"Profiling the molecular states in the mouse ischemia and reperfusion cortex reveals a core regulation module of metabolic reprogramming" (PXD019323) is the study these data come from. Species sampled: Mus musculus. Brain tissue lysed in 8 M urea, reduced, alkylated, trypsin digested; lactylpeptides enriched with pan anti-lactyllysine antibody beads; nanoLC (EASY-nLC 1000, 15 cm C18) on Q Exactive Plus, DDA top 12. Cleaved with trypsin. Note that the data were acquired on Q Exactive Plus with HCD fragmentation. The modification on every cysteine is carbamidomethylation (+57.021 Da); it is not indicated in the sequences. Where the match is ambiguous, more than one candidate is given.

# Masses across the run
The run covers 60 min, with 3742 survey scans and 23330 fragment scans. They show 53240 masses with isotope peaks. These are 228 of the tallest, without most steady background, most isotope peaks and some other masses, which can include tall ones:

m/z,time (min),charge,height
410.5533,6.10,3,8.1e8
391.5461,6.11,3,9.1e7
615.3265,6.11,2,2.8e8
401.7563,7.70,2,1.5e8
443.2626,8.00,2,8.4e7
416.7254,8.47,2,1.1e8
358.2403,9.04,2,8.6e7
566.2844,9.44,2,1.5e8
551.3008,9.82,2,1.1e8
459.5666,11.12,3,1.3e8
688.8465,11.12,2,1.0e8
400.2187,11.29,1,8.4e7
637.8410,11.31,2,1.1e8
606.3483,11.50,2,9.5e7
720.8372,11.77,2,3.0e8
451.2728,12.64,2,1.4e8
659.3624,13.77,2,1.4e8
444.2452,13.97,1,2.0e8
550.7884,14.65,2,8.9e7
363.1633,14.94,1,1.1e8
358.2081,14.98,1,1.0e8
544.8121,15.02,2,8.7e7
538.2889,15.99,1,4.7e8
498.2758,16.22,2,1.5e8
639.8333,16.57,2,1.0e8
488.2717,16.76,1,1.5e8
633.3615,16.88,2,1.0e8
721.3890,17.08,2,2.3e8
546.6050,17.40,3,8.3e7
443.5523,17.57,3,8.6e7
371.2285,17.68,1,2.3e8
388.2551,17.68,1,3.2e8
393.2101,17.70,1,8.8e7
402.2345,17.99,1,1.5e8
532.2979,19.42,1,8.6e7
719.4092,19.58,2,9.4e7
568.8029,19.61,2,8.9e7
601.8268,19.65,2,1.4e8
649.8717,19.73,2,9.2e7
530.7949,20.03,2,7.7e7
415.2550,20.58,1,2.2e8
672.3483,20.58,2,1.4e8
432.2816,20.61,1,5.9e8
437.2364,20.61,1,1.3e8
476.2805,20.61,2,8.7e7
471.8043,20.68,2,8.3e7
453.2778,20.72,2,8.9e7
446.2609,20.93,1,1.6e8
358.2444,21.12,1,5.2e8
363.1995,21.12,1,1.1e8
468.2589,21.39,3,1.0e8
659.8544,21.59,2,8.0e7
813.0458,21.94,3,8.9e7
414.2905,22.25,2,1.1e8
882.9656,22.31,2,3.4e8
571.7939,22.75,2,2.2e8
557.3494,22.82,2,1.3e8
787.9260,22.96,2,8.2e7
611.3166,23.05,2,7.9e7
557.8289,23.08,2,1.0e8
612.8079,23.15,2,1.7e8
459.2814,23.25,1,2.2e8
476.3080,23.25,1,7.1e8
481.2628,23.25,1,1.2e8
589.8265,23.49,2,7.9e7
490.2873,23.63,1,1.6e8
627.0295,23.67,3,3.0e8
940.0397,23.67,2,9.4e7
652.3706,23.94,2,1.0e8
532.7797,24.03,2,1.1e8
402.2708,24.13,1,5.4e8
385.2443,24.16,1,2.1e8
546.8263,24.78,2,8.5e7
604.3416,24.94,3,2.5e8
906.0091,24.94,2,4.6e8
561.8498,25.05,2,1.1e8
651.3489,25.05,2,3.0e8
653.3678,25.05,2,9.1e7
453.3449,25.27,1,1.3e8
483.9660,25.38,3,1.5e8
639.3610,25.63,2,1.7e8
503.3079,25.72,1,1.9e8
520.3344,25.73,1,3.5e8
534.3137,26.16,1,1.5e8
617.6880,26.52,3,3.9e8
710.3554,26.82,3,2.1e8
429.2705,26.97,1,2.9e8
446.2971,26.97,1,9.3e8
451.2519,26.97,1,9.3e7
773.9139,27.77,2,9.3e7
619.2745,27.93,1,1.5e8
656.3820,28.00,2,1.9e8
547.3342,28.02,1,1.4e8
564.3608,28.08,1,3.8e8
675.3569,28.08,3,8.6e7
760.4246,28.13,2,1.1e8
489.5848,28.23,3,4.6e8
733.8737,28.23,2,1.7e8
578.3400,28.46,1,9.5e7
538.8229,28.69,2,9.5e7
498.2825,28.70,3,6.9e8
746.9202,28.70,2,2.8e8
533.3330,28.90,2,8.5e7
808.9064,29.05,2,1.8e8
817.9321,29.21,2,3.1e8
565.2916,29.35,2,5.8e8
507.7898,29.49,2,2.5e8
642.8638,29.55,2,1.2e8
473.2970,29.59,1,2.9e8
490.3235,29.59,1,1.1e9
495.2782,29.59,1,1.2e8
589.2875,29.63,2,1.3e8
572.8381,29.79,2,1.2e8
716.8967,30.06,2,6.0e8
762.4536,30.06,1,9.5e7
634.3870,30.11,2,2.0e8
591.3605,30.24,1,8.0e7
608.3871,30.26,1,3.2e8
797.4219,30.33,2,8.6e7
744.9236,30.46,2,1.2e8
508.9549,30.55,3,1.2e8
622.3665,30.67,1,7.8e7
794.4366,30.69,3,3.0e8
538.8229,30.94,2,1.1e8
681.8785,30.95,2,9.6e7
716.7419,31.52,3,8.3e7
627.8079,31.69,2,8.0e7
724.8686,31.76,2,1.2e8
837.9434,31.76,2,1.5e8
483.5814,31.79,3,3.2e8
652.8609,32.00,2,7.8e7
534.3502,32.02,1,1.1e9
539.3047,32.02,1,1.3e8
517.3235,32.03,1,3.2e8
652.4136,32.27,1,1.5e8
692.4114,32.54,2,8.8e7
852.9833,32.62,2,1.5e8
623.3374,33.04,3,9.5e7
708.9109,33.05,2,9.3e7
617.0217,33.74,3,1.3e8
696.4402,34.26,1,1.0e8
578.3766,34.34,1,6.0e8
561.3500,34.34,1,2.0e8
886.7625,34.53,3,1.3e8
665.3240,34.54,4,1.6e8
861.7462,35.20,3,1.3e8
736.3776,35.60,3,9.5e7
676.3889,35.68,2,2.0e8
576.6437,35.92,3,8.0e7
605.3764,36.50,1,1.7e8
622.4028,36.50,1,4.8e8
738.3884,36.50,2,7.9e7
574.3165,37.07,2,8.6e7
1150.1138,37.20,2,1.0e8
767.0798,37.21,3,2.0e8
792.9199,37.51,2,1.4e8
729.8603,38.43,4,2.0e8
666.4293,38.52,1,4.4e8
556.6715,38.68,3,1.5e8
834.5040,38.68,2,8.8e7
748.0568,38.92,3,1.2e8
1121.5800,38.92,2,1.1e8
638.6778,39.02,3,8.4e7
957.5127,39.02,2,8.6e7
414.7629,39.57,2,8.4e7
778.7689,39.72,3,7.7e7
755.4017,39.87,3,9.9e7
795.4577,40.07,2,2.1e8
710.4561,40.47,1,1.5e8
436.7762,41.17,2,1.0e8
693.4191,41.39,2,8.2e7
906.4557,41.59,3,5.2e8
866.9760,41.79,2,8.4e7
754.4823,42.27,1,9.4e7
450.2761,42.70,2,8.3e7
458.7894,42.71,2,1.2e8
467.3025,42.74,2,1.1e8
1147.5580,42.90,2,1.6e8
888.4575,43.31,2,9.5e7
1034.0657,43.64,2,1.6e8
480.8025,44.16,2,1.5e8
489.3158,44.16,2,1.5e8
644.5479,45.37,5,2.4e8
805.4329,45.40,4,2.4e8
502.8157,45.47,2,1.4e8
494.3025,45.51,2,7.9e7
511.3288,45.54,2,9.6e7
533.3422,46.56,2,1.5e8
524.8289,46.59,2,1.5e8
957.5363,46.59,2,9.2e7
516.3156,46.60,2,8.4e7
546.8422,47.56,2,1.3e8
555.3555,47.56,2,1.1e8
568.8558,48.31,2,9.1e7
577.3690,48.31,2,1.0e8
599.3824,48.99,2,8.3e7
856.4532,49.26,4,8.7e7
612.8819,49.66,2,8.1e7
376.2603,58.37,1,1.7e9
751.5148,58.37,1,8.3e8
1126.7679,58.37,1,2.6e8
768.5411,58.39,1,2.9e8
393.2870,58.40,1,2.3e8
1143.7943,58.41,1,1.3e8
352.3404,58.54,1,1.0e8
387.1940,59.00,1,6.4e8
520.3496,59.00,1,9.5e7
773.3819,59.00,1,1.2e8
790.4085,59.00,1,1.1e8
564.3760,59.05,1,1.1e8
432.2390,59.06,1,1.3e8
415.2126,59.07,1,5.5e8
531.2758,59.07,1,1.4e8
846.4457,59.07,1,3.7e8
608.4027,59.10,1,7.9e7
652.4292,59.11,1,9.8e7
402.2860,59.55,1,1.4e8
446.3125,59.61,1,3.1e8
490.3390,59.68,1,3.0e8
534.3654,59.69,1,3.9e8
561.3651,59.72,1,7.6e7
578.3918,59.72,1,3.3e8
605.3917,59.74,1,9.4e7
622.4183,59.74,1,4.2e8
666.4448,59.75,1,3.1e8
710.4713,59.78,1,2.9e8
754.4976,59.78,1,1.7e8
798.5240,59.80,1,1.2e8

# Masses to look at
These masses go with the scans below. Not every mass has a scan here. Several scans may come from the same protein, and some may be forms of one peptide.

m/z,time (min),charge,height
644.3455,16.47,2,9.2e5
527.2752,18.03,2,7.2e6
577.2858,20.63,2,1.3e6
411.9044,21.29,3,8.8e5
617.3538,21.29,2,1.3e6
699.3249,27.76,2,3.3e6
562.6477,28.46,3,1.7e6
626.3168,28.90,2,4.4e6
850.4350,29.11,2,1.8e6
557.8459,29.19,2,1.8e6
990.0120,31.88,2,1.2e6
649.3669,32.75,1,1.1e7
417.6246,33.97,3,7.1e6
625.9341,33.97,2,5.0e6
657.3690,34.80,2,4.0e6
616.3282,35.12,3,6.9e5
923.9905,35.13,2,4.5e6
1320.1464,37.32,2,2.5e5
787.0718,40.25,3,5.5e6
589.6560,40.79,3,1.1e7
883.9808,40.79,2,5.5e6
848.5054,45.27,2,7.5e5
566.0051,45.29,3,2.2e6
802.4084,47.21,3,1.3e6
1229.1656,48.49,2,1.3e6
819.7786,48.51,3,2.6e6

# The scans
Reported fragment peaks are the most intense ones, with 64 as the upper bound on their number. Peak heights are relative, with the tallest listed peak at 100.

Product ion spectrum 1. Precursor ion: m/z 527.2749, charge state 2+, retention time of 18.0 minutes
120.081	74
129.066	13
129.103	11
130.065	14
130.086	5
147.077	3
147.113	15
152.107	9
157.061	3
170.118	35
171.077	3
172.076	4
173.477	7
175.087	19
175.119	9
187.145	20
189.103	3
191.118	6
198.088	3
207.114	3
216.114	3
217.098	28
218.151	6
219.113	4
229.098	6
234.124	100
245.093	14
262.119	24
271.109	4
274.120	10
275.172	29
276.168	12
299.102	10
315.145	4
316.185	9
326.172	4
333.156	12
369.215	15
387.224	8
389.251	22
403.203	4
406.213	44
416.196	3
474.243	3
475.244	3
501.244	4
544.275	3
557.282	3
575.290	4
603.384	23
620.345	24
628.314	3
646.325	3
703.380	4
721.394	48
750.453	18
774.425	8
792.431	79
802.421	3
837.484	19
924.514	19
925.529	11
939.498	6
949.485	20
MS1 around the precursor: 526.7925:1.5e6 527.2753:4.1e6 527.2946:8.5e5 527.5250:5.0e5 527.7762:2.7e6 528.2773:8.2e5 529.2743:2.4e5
Fragment matches: 147.113 y1 +K, 218.151 y2 +A, 275.172 y3 +G, 406.213 y4 +M, 620.345 y5 +K[+86.0368], 721.394 y6 +T, 792.431 y7 +A, 939.498 y8 +F, 262.119 b2 +NF, 333.156 b3 +A, 129.103 y1-H2O, 130.086 y1-NH3, 703.380 y6-H2O, 774.425 y7-H2O, 245.093 b2-NH3, 315.145 b3-H2O, 416.196 b4-H2O, 234.124 a2, 129.066 internal GA, 191.118 internal FA-CO, 219.113 internal FA, 316.185 internal TK[+86.0368], 369.215 internal ATK[+86.0368]-H2O, 387.224 internal ATK[+86.0368], 403.203 internal K[+86.0368]MG, 474.243 internal K[+86.0368]MGA, 120.081 F immonium
Suggested sequence: NFATK[+86.0368]MGAK, 0.90
Source protein: ATP-dependent 6-phosphofructokinase, muscle type (Pfkm, P47857)

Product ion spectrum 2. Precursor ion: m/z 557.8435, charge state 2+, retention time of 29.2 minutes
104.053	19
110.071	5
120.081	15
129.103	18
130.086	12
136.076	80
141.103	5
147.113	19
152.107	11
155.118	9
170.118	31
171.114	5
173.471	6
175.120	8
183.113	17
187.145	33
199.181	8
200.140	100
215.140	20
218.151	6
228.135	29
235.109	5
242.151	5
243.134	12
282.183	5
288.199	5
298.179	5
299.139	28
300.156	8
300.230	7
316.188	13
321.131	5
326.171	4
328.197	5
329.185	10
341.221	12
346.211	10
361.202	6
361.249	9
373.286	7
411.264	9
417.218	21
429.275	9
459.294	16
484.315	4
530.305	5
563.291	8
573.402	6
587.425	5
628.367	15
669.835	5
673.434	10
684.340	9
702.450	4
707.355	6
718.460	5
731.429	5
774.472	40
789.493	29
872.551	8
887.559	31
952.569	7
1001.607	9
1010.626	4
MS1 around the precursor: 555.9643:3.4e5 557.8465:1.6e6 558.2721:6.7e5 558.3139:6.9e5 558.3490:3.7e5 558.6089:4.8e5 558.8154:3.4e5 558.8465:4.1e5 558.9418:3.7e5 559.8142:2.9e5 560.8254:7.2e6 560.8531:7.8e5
Fragment matches: 147.113 y1 +K, 218.151 y2 +A, 346.211 y3 +Q, 459.294 y4 +L, 673.434 y5 +K[+86.0368], 774.472 y6 +T, 887.559 y7 +I, 228.135 b2 +NL, 341.221 b3 +I, 129.103 y1-H2O, 130.086 y1-NH3, 328.197 y3-H2O, 329.185 y3-NH3, 200.140 a2, 411.264 internal ITK[+86.0368]-H2O, 429.275 internal ITK[+86.0368]
Suggested sequence: NLITK[+86.0368]LQAK, 0.90
Source protein: SLIT-ROBO Rho GTPase-activating protein 3 (Srgap3, Q812A2) (or a close relative)

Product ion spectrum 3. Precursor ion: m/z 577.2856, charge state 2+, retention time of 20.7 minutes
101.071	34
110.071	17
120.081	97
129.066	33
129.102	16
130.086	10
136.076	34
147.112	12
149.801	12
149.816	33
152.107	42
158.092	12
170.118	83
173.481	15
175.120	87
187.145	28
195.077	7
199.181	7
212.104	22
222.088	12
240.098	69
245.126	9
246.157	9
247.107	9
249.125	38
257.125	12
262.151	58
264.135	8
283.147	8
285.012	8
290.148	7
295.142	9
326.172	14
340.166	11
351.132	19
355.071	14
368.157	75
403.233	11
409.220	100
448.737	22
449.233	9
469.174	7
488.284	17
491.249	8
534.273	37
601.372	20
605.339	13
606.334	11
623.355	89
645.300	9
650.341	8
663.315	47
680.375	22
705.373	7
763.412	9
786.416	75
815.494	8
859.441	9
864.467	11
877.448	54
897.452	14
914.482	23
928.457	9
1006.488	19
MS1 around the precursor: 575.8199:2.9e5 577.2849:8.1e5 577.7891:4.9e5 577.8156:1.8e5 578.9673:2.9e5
Fragment matches: 175.120 y1 +R, 290.148 y2 +D, 403.233 y3 +I, 534.273 y4 +M, 663.315 y5 +E, 877.448 y6 +K[+86.0368], 1006.488 y7 +E, 491.249 b3 +FEK[+86.0368], 158.092 y1-NH3, 645.300 y5-H2O, 859.441 y6-H2O, 249.125 a2, 120.081 F immonium
Suggested sequence: FEK[+86.0368]EMIDR, 0.90
Source protein: 2,4-dienoyl-CoA reductase [(3E)-enoyl-CoA-producing], mitochondrial (Decr1, Q9CQ62)

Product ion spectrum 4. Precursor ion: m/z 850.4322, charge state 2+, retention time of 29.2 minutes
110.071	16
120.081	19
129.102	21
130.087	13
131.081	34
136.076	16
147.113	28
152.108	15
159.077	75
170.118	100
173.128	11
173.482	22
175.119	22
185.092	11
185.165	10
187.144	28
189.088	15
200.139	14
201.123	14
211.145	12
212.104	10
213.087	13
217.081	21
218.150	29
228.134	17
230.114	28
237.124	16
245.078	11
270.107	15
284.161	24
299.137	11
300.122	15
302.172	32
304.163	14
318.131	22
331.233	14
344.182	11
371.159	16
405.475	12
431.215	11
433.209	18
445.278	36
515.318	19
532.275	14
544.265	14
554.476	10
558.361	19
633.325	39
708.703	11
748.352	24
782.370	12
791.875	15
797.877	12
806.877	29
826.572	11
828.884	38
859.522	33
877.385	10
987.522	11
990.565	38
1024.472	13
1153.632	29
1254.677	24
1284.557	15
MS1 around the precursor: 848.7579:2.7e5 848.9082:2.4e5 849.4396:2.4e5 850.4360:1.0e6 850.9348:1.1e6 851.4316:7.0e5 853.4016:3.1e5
Fragment matches: 147.113 y1 +K, 218.150 y2 +A, 331.233 y3 +I, 445.278 y4 +N, 558.361 y5 +I, 859.522 y7 +SK[+86.0368], 990.565 y8 +M, 1153.632 y9 +Y, 1254.677 y10 +T, 159.077 b2 +SA, 230.114 b3 +A, 129.102 y1-H2O, 130.087 y1-NH3, 200.139 y2-H2O, 201.123 y2-NH3, 212.104 b3-H2O, 299.137 b4-H2O, 131.081 a2, 300.122 internal SET-H2O, 318.131 internal SET, 433.209 internal MSK[+86.0368], 136.076 Y immonium
Suggested sequence: SAASETYMSK[+86.0368]INIAK, 0.90
Source protein: SLIT-ROBO Rho GTPase-activating protein 3 (Srgap3, Q812A2)

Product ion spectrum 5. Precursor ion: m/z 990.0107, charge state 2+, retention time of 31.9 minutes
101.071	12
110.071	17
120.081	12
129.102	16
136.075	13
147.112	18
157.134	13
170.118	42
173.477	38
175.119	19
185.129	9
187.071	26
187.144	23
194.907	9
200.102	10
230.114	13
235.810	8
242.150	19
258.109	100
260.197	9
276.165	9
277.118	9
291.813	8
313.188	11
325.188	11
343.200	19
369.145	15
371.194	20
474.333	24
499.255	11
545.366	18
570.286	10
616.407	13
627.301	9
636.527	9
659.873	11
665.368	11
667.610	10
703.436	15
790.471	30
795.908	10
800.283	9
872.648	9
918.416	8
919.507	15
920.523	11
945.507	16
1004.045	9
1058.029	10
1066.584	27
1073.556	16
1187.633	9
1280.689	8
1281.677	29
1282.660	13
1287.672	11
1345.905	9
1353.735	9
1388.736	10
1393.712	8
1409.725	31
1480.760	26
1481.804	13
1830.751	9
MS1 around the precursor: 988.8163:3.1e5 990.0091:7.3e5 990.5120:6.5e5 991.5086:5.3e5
Fragment matches: 147.112 y1 +K, 260.197 y2 +L, 474.333 y3 +K[+86.0368], 545.366 y4 +A, 616.407 y5 +A, 703.436 y6 +S, 790.471 y7 +S, 919.507 y8 +E, 1066.584 y9 +F, 1281.677 y11 +SQ, 1409.725 y13 +GA, 1480.760 y14 +A, 187.071 b2 +AD, 258.109 b3 +A, 371.194 b4 +L, 499.255 b5 +Q, 570.286 b6 +A, 627.301 b7 +G, 129.102 y1-H2O, 795.908 y15-H2O 2+, 230.114 a3, 343.200 a4, 157.134 internal AL-CO, 185.129 internal AL, 200.102 internal QA, 242.150 internal LQ, 277.118 internal FE, 313.188 internal ALQ, 101.071 Q immonium, 120.081 F immonium
Suggested sequence: ADALQAGASQFESSAAK[+86.0368]LK, 0.90
Source protein: Vesicle-associated membrane protein 1 (Vamp1, Q62442)

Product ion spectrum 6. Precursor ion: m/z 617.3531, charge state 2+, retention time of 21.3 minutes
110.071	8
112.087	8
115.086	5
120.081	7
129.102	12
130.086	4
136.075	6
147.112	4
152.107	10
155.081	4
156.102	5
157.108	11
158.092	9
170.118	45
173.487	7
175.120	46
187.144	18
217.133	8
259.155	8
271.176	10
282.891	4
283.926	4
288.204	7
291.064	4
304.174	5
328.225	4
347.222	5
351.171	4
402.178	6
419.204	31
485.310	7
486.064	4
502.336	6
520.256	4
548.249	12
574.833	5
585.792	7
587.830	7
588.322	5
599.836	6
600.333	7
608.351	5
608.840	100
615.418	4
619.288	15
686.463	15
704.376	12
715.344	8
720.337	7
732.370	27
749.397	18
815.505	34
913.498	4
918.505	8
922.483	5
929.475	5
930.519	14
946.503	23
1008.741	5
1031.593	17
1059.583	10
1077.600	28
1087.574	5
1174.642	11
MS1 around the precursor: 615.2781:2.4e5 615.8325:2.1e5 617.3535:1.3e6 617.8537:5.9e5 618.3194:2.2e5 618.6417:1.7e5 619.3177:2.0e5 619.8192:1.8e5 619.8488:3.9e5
Fragment matches: 175.120 y1 +R, 288.204 y2 +L, 502.336 y3 +K[+86.0368], 615.418 y4 +I, 686.463 y5 +A, 815.505 y6 +E, 930.519 y7 +D, 1077.600 y8 +F, 304.174 b2 +RF, 419.204 b3 +D, 548.249 b4 +E, 619.288 b5 +A, 732.370 b6 +I, 946.503 b7 +K[+86.0368], 1059.583 b8 +L, 157.108 y1-H2O, 158.092 y1-NH3, 271.176 y2-NH3, 485.310 y3-NH3, 913.498 y7-NH3, 402.178 b3-NH3, 715.344 b6-NH3, 929.475 b7-NH3, 520.256 a4, 704.376 a6, 918.505 a7, 1031.593 a8, 608.351 precursor-H2O 2+, 608.840 precursor-NH3 2+, 328.225 internal IK[+86.0368], 112.087 R-NH3 immonium, 120.081 F immonium
Suggested sequence: RFDEAIK[+86.0368]LR, 0.90
Source protein: ATP-dependent 6-phosphofructokinase, muscle type (Pfkm, P47857)

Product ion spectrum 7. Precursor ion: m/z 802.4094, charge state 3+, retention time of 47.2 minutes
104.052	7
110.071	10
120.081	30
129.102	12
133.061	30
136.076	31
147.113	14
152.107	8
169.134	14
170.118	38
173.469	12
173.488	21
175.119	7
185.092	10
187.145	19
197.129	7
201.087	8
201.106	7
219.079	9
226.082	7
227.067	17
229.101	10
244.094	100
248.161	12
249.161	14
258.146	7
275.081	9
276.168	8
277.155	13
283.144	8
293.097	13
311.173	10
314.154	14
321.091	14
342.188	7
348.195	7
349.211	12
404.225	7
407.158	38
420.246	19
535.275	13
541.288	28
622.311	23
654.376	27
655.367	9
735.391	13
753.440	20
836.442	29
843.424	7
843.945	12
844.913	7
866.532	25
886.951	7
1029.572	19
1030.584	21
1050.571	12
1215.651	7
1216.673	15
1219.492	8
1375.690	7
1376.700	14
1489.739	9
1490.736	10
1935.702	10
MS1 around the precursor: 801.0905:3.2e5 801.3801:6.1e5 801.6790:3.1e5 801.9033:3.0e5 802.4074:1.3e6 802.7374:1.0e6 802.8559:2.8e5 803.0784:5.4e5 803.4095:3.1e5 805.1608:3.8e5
Fragment matches: 175.119 y1 +R, 276.168 y2 +T, 404.225 y3 +Q, 541.288 y4 +H, 654.376 y5 +L, 753.440 y6 +V, 866.532 y7 +L, 1029.572 y8 +Y, 1215.651 y9 +W, 1375.690 y10 +C, 1489.739 y11 +N, 843.424 y13 2+ +PV, 886.951 y14 2+ +S, 244.094 b2 +DQ, 407.158 b3 +Y, 226.082 b2-H2O, 227.067 b2-NH3, 311.173 internal PVN, 110.071 H immonium, 136.076 Y immonium, 1030.584 y8 13C, 1490.736 y11 13C
Suggested sequence: DQYLLSPVNCWYLVLHQTR, 0.99
Source protein: SLIT-ROBO Rho GTPase-activating protein 3 (Srgap3, Q812A2)

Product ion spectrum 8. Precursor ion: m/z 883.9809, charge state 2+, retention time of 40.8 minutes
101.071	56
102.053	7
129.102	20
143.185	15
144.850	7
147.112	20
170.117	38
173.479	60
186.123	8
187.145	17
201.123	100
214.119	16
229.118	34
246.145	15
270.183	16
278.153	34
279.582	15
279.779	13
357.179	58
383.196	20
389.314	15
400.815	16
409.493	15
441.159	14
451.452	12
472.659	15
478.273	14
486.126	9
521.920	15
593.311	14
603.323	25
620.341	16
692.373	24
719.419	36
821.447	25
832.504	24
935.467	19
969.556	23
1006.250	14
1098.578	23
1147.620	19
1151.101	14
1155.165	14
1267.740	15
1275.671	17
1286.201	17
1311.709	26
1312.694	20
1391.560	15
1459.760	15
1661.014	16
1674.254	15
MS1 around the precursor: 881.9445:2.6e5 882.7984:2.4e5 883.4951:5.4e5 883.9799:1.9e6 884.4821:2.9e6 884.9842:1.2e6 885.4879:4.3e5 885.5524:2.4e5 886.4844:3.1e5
Fragment matches: 147.112 y1 +K, 278.153 y2 +M, 620.341 y4 +QK[+86.0368], 719.419 y5 +V, 832.504 y6 +L, 969.556 y7 +H, 1098.578 y8 +E, 1311.709 y10 +NV, 229.118 b2 +DL, 357.179 b3 +Q, 935.467 b8, 1147.620 b10 +LV, 1275.671 b11 +Q, 129.102 y1-H2O, 603.323 y4-NH3, 201.123 a2, 186.123 internal VN-CO, 214.119 internal VN, 101.071 Q immonium
Suggested sequence: DLQVNVEHLVQK[+86.0368]MK, 0.90
Source protein: ATP-dependent 6-phosphofructokinase, muscle type (Pfkm, P47857)

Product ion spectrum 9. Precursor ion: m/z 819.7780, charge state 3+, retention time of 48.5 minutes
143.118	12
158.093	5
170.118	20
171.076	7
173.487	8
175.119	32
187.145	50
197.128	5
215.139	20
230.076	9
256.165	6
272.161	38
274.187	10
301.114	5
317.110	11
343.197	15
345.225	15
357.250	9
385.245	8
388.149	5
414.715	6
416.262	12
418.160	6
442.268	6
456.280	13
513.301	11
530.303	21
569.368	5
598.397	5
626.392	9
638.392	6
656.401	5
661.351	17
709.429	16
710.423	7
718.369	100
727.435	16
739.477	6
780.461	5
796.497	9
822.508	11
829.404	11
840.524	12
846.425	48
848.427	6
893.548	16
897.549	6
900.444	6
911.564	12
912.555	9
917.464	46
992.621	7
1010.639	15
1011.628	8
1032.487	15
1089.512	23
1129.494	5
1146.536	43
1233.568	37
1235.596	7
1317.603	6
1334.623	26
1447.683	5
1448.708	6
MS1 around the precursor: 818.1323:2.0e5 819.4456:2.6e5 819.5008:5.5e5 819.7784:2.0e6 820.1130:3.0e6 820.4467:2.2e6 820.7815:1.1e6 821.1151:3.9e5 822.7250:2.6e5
Fragment matches: 175.119 y1 +R, 274.187 y2 +V, 345.225 y3 +A, 416.262 y4 +A, 530.303 y5 +N, 661.351 y6 +M, 718.369 y7 +G, 846.425 y8 +Q, 917.464 y9 +A, 1032.487 y10 +D, 1089.512 y11 +G, 1146.536 y12 +G, 1233.568 y13 +S, 1334.623 y14 +T, 1447.683 y15 +L, 215.139 b2 +TL, 272.161 b3 +G, 385.245 b4 +I, 442.268 b5 +G, 656.401 b6 +K[+86.0368], 727.435 b7 +A, 840.524 b8 +I, 911.564 b9 +A, 456.280 b9 2+, 1010.639 b10 +V, 158.093 y1-NH3, 829.404 y8-NH3, 900.444 y9-NH3, 1129.494 y12-NH3, 1317.603 y14-NH3, 197.128 b2-H2O, 638.392 b6-H2O, 709.429 b7-H2O, 822.508 b8-H2O, 893.548 b9-H2O, 992.621 b10-H2O, 187.145 a2, 357.250 a4, 230.076 internal GGD, 256.165 internal AIA, 301.114 internal GGDA, 317.110 internal SGGD, 343.197 internal GK[+86.0368]A
Suggested sequence: TLGIGK[+86.0368]AIAVLTSGGDAQGMNAAVR, 0.90
Source protein: ATP-dependent 6-phosphofructokinase, muscle type (Pfkm, P47857)

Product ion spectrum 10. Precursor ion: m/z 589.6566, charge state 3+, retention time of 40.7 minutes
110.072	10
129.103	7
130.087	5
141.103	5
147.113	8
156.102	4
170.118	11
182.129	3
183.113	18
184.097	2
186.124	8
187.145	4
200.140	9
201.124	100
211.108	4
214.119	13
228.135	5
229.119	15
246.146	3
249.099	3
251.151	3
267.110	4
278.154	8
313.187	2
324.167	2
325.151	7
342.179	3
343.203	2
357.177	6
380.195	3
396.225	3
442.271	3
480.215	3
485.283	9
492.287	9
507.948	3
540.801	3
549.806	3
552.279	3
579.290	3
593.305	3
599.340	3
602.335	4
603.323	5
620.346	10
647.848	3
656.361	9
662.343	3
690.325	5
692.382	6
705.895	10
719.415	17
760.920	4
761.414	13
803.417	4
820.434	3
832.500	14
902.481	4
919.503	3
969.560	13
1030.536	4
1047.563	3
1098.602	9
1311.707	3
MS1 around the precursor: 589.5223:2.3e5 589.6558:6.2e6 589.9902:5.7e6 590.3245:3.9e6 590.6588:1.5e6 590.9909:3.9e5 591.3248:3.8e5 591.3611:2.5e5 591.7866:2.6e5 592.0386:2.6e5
The same neutral mass as scan 8, in a different charge state and at about the same time. The peaks in common include scan 8's y1, y2, y4, y5, y6, y7, y8 and y10.
Fragment matches: 147.113 y1 +K, 278.154 y2 +M, 492.287 y3 +K[+86.0368], 620.346 y4 +Q, 719.415 y5 +V, 832.500 y6 +L, 969.560 y7 +H, 485.283 y7 2+, 1098.602 y8 +E, 549.806 y8 2+, 599.340 y9 2+ +V, 1311.707 y10 +N, 656.361 y10 2+, 705.895 y11 2+ +V, 229.119 b2 +DL, 357.177 b3 +Q, 129.103 y1-H2O, 130.087 y1-NH3, 602.335 y4-H2O, 603.323 y4-NH3, 540.801 y8-H2O 2+, 647.848 y10-NH3 2+, 760.920 y12-H2O 2+, 761.414 y12-NH3 2+, 211.108 b2-H2O, 552.279 b5-H2O, 1030.536 b9-H2O, 201.124 a2, 186.124 internal VN-CO, 200.140 internal QV-CO, 214.119 internal VN, 228.135 internal QV, 249.099 internal EH-H2O, 251.151 internal HL, 267.110 internal EH, 313.187 internal VNV, 342.179 internal QVN, 380.195 internal EHL, 442.271 internal VQK[+86.0368], 110.072 H immonium
Suggested sequence: DLQVNVEHLVQK[+86.0368]MK, 0.90
Source protein: ATP-dependent 6-phosphofructokinase, muscle type (Pfkm, P47857)

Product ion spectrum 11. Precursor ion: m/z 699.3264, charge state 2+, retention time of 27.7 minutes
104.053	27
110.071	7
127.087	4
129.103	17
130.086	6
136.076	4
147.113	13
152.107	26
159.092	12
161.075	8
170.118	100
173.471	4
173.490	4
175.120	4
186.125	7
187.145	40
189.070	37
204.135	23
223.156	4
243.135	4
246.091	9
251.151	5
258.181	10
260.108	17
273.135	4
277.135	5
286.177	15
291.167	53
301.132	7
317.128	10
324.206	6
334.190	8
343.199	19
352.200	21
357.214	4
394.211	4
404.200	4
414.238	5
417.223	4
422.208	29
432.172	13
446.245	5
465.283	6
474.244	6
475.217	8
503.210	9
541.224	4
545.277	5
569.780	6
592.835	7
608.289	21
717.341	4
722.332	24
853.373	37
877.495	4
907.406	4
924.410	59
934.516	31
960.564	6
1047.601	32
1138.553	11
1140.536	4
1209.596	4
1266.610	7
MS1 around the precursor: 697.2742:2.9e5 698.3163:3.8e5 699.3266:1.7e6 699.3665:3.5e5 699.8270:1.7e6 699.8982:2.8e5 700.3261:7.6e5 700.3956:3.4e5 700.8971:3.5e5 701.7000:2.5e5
Fragment matches: 147.113 y1 +K, 204.135 y2 +G, 291.167 y3 +S, 422.208 y4 +M, 608.289 y5 +W, 722.332 y6 +N, 853.373 y7 +M, 924.410 y8 +A, 1138.553 y9 +K[+86.0368], 569.780 y9 2+, 1266.610 y11 +GA, 189.070 b2 +MG, 260.108 b3 +A, 474.244 b4 +K[+86.0368], 545.277 b5 +A, 129.103 y1-H2O, 130.086 y1-NH3, 186.125 y2-H2O, 404.200 y4-H2O, 161.075 a2, 446.245 a4, 246.091 internal MN, 258.181 internal AK[+86.0368]-CO, 273.135 internal NW-CO, 286.177 internal AK[+86.0368], 301.132 internal NW, 317.128 internal AMN, 343.199 internal GAK[+86.0368], 357.214 internal AK[+86.0368]A, 414.238 internal GAK[+86.0368]A, 432.172 internal MNW, 503.210 internal AMNW, 104.053 M immonium, 159.092 W immonium
Suggested sequence: MGAK[+86.0368]AMNWMSGK, 0.90
Source protein: ATP-dependent 6-phosphofructokinase, muscle type (Pfkm, P47857)

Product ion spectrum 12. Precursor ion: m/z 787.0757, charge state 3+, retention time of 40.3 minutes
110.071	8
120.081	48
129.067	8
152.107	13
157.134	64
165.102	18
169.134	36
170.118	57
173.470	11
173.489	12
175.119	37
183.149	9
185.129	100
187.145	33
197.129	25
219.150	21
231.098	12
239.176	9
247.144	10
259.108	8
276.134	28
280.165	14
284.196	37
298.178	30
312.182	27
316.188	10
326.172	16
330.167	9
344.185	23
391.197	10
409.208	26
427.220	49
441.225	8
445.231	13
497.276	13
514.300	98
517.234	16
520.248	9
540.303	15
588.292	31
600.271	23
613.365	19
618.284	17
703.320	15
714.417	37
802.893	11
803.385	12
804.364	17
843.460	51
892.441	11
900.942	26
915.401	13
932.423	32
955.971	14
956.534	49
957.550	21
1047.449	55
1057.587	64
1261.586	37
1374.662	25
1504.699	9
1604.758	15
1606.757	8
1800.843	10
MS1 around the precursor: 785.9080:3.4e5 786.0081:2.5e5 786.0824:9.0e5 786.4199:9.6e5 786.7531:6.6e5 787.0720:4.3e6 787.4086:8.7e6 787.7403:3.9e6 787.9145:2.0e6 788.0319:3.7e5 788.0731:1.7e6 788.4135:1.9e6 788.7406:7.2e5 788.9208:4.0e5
Fragment matches: 175.119 y1 +R, 312.182 y2 +H, 441.225 y3 +E, 588.292 y4 +F, 703.320 y5 +D, 804.364 y6 +T, 932.423 y7 +Q, 1047.449 y8 +D, 1261.586 y9 +K[+86.0368], 1374.662 y10 +L, 1604.758 y12 +TE, 802.893 y12 2+, 900.942 y14 2+ +PV, 185.129 b2 +AL, 284.196 b3 +V, 915.401 y7-NH3, 892.441 y14-NH3 2+, 955.971 y15-H2O 2+, 157.134 a2, 280.165 internal PVT-H2O, 298.178 internal PVT, 326.172 internal TEL-H2O, 330.167 internal VTE, 344.185 internal TEL, 427.220 internal PVTE, 540.303 internal PVTEL, 110.071 H immonium, 120.081 F immonium
Suggested sequence: ALVFQPVTELK[+86.0368]DQTDFEHR, 0.90
Source protein: ATP-dependent 6-phosphofructokinase, muscle type (Pfkm, P47857)

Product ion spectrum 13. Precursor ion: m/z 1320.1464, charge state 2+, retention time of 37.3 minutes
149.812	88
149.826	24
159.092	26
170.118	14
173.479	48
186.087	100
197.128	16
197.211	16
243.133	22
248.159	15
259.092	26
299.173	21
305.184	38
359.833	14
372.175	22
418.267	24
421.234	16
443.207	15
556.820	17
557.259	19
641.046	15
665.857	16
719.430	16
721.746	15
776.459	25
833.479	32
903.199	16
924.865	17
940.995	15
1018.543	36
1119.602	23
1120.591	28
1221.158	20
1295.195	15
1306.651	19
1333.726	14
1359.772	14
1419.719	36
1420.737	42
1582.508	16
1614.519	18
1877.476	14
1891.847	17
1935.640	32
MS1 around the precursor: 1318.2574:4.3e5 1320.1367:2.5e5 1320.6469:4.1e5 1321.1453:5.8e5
Fragment matches: 248.159 y2 +TK, 305.184 y3 +G, 418.267 y4 +L, 719.430 y6 +SK[+86.0368], 776.459 y7 +G, 833.479 y8 +G, 1018.543 y10 +GQ, 1119.602 y11 +T, 1419.719 y14 +GGW, 186.087 b2 +GQ, 299.173 b3 +I, 557.259 b5 +EE, 372.175 internal IEE, 159.092 W immonium
Suggested sequence: GQIEEAGWSYVGGWTGQGGSK[+86.0368]LGTK, 0.90
Source protein: ATP-dependent 6-phosphofructokinase, muscle type (Pfkm, P47857)

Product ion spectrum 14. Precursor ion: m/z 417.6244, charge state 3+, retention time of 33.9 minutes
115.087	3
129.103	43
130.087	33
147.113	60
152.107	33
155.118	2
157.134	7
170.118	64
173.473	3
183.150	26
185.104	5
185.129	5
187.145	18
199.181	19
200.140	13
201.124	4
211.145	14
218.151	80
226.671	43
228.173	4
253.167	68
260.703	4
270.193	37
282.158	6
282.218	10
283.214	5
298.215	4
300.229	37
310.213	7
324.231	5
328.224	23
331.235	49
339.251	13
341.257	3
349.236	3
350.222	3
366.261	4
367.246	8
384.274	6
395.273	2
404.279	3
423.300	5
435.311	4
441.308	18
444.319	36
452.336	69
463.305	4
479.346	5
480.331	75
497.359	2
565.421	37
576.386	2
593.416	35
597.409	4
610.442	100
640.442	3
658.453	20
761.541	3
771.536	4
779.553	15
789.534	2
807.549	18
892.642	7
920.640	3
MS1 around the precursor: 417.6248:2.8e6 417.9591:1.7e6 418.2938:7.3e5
Fragment matches: 147.113 y1 +K, 218.151 y2 +A, 331.235 y3 +L, 444.319 y4 +I, 658.453 y5 +K[+86.0368], 771.536 y6 +L, 270.193 b2 +LR, 367.246 b3 +P, 480.331 b4 +I, 593.416 b5 +L, 807.549 b6 +K[+86.0368], 404.279 b6 2+, 920.640 b7 +I, 129.103 y1-H2O, 130.087 y1-NH3, 200.140 y2-H2O, 201.124 y2-NH3, 253.167 b2-NH3, 349.236 b3-H2O, 350.222 b3-NH3, 463.305 b4-NH3, 576.386 b5-NH3, 789.534 b6-H2O, 395.273 b6-H2O 2+, 339.251 a3, 452.336 a4, 565.421 a5, 779.553 a6, 892.642 a7, 157.134 internal LA-CO, 183.150 internal PI-CO, 185.129 internal LA, 211.145 internal PI, 298.215 internal ILA, 300.229 internal LK[+86.0368]-CO, 324.231 internal PIL, 328.224 internal LK[+86.0368], 441.308 internal ILK[+86.0368]
Suggested sequence: LRPILK[+86.0368]ILAK, 0.90
Source protein: ATP-dependent 6-phosphofructokinase, muscle type (Pfkm, P47857)

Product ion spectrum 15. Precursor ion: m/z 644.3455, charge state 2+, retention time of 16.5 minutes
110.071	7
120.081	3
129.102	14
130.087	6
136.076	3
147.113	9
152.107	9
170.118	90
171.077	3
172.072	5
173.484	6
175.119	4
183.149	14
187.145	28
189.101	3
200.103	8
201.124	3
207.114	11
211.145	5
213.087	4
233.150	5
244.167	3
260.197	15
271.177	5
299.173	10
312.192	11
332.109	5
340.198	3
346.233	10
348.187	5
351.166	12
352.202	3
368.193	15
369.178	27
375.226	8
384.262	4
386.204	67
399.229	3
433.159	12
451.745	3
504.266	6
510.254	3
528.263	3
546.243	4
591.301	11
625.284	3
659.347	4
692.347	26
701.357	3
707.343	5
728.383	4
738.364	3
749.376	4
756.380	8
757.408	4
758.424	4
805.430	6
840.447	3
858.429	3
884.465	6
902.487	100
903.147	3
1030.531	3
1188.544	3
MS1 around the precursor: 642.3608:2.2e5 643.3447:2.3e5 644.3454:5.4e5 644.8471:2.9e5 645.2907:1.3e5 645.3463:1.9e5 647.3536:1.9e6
Fragment matches: 147.113 y1 +K, 260.197 y2 +I, 375.226 y3 +D, 504.266 y4 +E, 591.301 y5 +S, 692.347 y6 +T, 805.430 y7 +I, 902.487 y8 +P, 451.745 y8 2+, 172.072 b2 +NG, 386.204 b3 +K[+86.0368], 129.102 y1-H2O, 130.087 y1-NH3, 884.465 y8-H2O, 368.193 b3-H2O, 369.178 b3-NH3, 183.149 internal PI-CO, 211.145 internal PI, 312.192 internal K[+86.0368]P, 332.109 internal SED, 433.159 internal TSED, 528.263 internal PITSE
Suggested sequence: NGK[+86.0368]PITSEDIK, 0.90
Source protein: ATP-dependent 6-phosphofructokinase, muscle type (Pfkm, P47857)

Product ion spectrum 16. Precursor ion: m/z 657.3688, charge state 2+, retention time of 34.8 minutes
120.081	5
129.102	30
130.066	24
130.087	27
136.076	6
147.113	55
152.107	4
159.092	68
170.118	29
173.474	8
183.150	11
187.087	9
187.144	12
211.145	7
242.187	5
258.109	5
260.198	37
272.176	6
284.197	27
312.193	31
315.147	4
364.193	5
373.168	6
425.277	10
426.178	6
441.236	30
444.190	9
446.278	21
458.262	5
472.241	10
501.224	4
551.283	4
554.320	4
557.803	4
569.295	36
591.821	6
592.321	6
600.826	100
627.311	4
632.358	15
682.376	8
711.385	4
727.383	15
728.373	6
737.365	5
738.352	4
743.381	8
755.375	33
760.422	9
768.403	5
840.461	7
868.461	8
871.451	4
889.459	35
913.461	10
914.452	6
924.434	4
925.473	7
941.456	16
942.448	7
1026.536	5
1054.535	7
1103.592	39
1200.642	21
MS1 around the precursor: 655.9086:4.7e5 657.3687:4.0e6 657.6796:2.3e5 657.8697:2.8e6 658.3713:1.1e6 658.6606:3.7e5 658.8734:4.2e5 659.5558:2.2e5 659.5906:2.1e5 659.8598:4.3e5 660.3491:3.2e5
Fragment matches: 147.113 y1 +K, 260.198 y2 +L, 446.278 y3 +W, 632.358 y4 +W, 760.422 y5 +Q, 889.459 y6 +E, 1103.592 y7 +K[+86.0368], 1200.642 y8 +P, 600.826 y8 2+, 211.145 b2 +IP, 425.277 b3 +K[+86.0368], 554.320 b4 +E, 682.376 b5 +Q, 868.461 b6 +W, 1054.535 b7 +W, 129.102 y1-H2O, 130.087 y1-NH3, 242.187 y2-H2O, 871.451 y6-H2O, 591.821 y8-H2O 2+, 183.150 a2, 840.461 a6, 258.109 internal EQ, 284.197 internal PK[+86.0368]-CO, 312.193 internal PK[+86.0368], 315.147 internal QW, 373.168 internal WW, 426.178 internal EQW-H2O, 441.236 internal PK[+86.0368]E, 444.190 internal EQW, 472.241 internal K[+86.0368]EQ, 501.224 internal QWW, 569.295 internal PK[+86.0368]EQ, 755.375 internal PK[+86.0368]EQW, 941.456 internal PK[+86.0368]EQWW, 159.092 W immonium, 592.321 y8-H2O 2+ 13C
Suggested sequence: IPK[+86.0368]EQWWLK, 0.90
Source protein: ATP-dependent 6-phosphofructokinase, muscle type (Pfkm, P47857) (or a close relative)

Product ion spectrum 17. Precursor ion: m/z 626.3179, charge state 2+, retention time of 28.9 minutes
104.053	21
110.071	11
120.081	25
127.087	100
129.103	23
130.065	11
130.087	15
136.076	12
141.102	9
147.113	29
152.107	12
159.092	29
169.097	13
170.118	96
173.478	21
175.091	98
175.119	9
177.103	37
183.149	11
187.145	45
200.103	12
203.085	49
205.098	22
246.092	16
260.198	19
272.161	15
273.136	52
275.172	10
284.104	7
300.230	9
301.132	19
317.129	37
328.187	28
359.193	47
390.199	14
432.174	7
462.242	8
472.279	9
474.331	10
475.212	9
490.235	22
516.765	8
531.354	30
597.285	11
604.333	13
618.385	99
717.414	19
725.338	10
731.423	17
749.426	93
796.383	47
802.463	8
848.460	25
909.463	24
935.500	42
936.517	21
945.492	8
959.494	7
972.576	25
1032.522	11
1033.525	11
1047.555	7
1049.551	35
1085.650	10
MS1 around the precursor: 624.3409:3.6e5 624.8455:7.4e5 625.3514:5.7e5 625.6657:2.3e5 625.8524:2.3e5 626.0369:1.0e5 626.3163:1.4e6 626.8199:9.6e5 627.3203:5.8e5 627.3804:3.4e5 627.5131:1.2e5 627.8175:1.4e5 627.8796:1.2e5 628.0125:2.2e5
Fragment matches: 147.113 y1 +K, 260.198 y2 +I, 474.331 y3 +K[+86.0368], 531.354 y4 +G, 618.385 y5 +S, 749.426 y6 +M, 935.500 y7 +W, 1049.551 y8 +N, 203.085 b2 +AM, 317.129 b3 +N, 129.103 y1-H2O, 130.087 y1-NH3, 1032.522 y8-NH3, 516.765 y8-NH3 2+, 175.091 a2, 359.193 internal SGK[+86.0368], 432.174 internal MNW, 472.279 internal SGK[+86.0368]I, 490.235 internal MSGK[+86.0368], 104.053 M immonium, 159.092 W immonium, 1033.525 y8-NH3 13C
Suggested sequence: AMNWMSGK[+86.0368]IK, 0.90
Source protein: ATP-dependent 6-phosphofructokinase, muscle type (Pfkm, P47857)

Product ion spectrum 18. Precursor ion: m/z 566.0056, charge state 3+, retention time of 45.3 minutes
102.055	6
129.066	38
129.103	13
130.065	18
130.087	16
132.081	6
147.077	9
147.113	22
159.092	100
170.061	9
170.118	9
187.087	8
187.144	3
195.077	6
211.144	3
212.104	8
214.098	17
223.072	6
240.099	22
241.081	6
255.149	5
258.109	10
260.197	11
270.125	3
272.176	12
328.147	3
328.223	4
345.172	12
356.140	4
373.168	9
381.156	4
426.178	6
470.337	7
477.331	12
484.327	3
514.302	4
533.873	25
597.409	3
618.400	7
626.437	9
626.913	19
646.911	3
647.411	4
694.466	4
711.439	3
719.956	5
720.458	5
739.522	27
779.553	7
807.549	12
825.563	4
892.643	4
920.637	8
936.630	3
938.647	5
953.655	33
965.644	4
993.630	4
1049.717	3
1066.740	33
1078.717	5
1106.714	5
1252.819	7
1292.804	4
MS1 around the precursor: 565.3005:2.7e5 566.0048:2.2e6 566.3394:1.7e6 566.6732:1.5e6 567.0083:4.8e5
Fragment matches: 147.113 y1 +K, 260.197 y2 +L, 187.144 y3 2+ +I, 470.337 y4 +P, 626.437 y5 +R, 739.522 y6 +L, 953.655 y7 +K[+86.0368], 477.331 y7 2+, 1066.740 y8 +L, 533.873 y8 2+, 1252.819 y9 +W, 626.913 y9 2+, 719.956 y10 2+ +W, 258.109 b2 +EQ, 129.103 y1-H2O, 130.087 y1-NH3, 936.630 y7-NH3, 1049.717 y8-NH3, 618.400 y9-NH3 2+, 711.439 y10-NH3 2+, 240.099 b2-H2O, 241.081 b2-NH3, 426.178 b3-H2O, 102.055 a1, 211.144 internal PI, 328.223 internal LK[+86.0368], 345.172 internal WW-CO, 373.168 internal WW, 484.327 internal K[+86.0368]LR, 514.302 internal WLK[+86.0368], 597.409 internal LK[+86.0368]LR, 159.092 W immonium, 720.458 y10 2+ 13C
Suggested sequence: EQWWLK[+86.0368]LRPILK, 0.90
Source protein: ATP-dependent 6-phosphofructokinase, muscle type (Pfkm, P47857)

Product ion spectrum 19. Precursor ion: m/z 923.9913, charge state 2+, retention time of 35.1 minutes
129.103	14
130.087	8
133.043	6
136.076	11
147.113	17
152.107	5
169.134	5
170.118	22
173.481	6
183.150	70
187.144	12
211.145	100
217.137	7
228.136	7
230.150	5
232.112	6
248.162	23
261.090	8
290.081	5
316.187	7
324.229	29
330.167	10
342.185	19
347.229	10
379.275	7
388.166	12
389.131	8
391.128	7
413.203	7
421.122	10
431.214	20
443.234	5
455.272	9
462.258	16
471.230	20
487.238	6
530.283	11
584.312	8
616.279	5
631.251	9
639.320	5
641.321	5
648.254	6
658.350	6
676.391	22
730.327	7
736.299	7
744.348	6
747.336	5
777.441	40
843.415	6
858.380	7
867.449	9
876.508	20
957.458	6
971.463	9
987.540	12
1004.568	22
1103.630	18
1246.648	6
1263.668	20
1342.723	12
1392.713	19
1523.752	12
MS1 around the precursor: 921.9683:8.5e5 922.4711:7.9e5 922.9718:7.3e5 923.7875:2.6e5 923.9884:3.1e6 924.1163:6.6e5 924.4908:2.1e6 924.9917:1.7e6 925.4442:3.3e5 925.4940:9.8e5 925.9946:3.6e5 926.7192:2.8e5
Fragment matches: 147.113 y1 +K, 248.162 y2 +T, 347.229 y3 +V, 462.258 y4 +D, 676.391 y5 +K[+86.0368], 777.441 y6 +T, 876.508 y7 +V, 1004.568 y8 +Q, 1103.630 y9 +V, 1263.668 y10 +C, 1392.713 y11 +E, 1523.752 y12 +M, 867.449 y14 2+ +PL, 211.145 b2 +LP, 324.229 b3 +L, 455.272 b4 +M, 584.312 b5 +E, 744.348 b6 +C, 843.415 b7 +V, 129.103 y1-H2O, 130.087 y1-NH3, 230.150 y2-H2O, 987.540 y8-NH3, 1246.648 y10-NH3, 183.150 a2, 228.136 internal VQ, 261.090 internal ME, 290.081 internal EC, 316.187 internal TK[+86.0368], 330.167 internal K[+86.0368]D, 342.185 internal PLM, 388.166 internal CVQ, 413.203 internal TK[+86.0368]D-H2O, 421.122 internal MEC, 431.214 internal TK[+86.0368]D, 471.230 internal PLME, 487.238 internal CVQV, 530.283 internal VTK[+86.0368]D, 730.327 internal PLMECV, 133.043 C(cam) immonium
Suggested sequence: LPLMECVQVTK[+86.0368]DVTK, 0.90
Source protein: ATP-dependent 6-phosphofructokinase, muscle type (Pfkm, P47857)

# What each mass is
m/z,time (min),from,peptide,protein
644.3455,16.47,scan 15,NGK[+86.0368]PITSEDIK,Pfkm
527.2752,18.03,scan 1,NFATK[+86.0368]MGAK,Pfkm
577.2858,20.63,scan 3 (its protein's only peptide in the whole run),FEK[+86.0368]EMIDR,Decr1 (rests on one peptide)
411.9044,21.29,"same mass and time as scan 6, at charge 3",RFDEAIK[+86.0368]LR,Pfkm
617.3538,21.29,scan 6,RFDEAIK[+86.0368]LR,Pfkm
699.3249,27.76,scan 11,MGAK[+86.0368]AMNWMSGK,Pfkm
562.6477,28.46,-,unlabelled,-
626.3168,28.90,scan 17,AMNWMSGK[+86.0368]IK,Pfkm
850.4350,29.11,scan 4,SAASETYMSK[+86.0368]INIAK,Srgap3
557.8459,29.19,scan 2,NLITK[+86.0368]LQAK,Srgap3 (or a close relative)
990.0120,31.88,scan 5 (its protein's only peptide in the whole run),ADALQAGASQFESSAAK[+86.0368]LK,Vamp1 (rests on one peptide)
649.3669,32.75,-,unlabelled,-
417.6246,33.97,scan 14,LRPILK[+86.0368]ILAK,Pfkm
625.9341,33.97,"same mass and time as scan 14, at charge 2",LRPILK[+86.0368]ILAK,Pfkm
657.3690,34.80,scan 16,IPK[+86.0368]EQWWLK,Pfkm (or a close relative)
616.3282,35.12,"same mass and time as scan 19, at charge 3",LPLMECVQVTK[+86.0368]DVTK,Pfkm
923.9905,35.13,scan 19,LPLMECVQVTK[+86.0368]DVTK,Pfkm
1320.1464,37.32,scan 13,GQIEEAGWSYVGGWTGQGGSK[+86.0368]LGTK,Pfkm
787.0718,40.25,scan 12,ALVFQPVTELK[+86.0368]DQTDFEHR,Pfkm
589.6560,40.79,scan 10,DLQVNVEHLVQK[+86.0368]MK,Pfkm
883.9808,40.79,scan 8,DLQVNVEHLVQK[+86.0368]MK,Pfkm
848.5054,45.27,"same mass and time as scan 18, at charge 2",EQWWLK[+86.0368]LRPILK,Pfkm
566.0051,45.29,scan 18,EQWWLK[+86.0368]LRPILK,Pfkm
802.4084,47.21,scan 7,DQYLLSPVNCWYLVLHQTR,Srgap3
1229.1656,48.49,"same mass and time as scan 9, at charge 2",TLGIGK[+86.0368]AIAVLTSGGDAQGMNAAVR,Pfkm
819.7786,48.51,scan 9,TLGIGK[+86.0368]AIAVLTSGGDAQGMNAAVR,Pfkm

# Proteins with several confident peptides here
- Scans 1, 6, 8, 9, 10, 11, 12, 13, 14, 15, 16, 17, 18 and 19: 13 peptides of ATP-dependent 6-phosphofructokinase, muscle type (Pfkm, P47857). These scans cover residues 11-35, 270-280, 346-360, 366-374, 446-470, 604-617, 674-692 and 717-754 of its 780 residues. 1 of the peptides could also come from a close relative.
- Scans 2, 4 and 7: 3 peptides of SLIT-ROBO Rho GTPase-activating protein 3 (Srgap3, Q812A2). These scans cover residues 89-107, 413-427 and 451-459 of its 1099 residues. 1 of the peptides could also come from a close relative.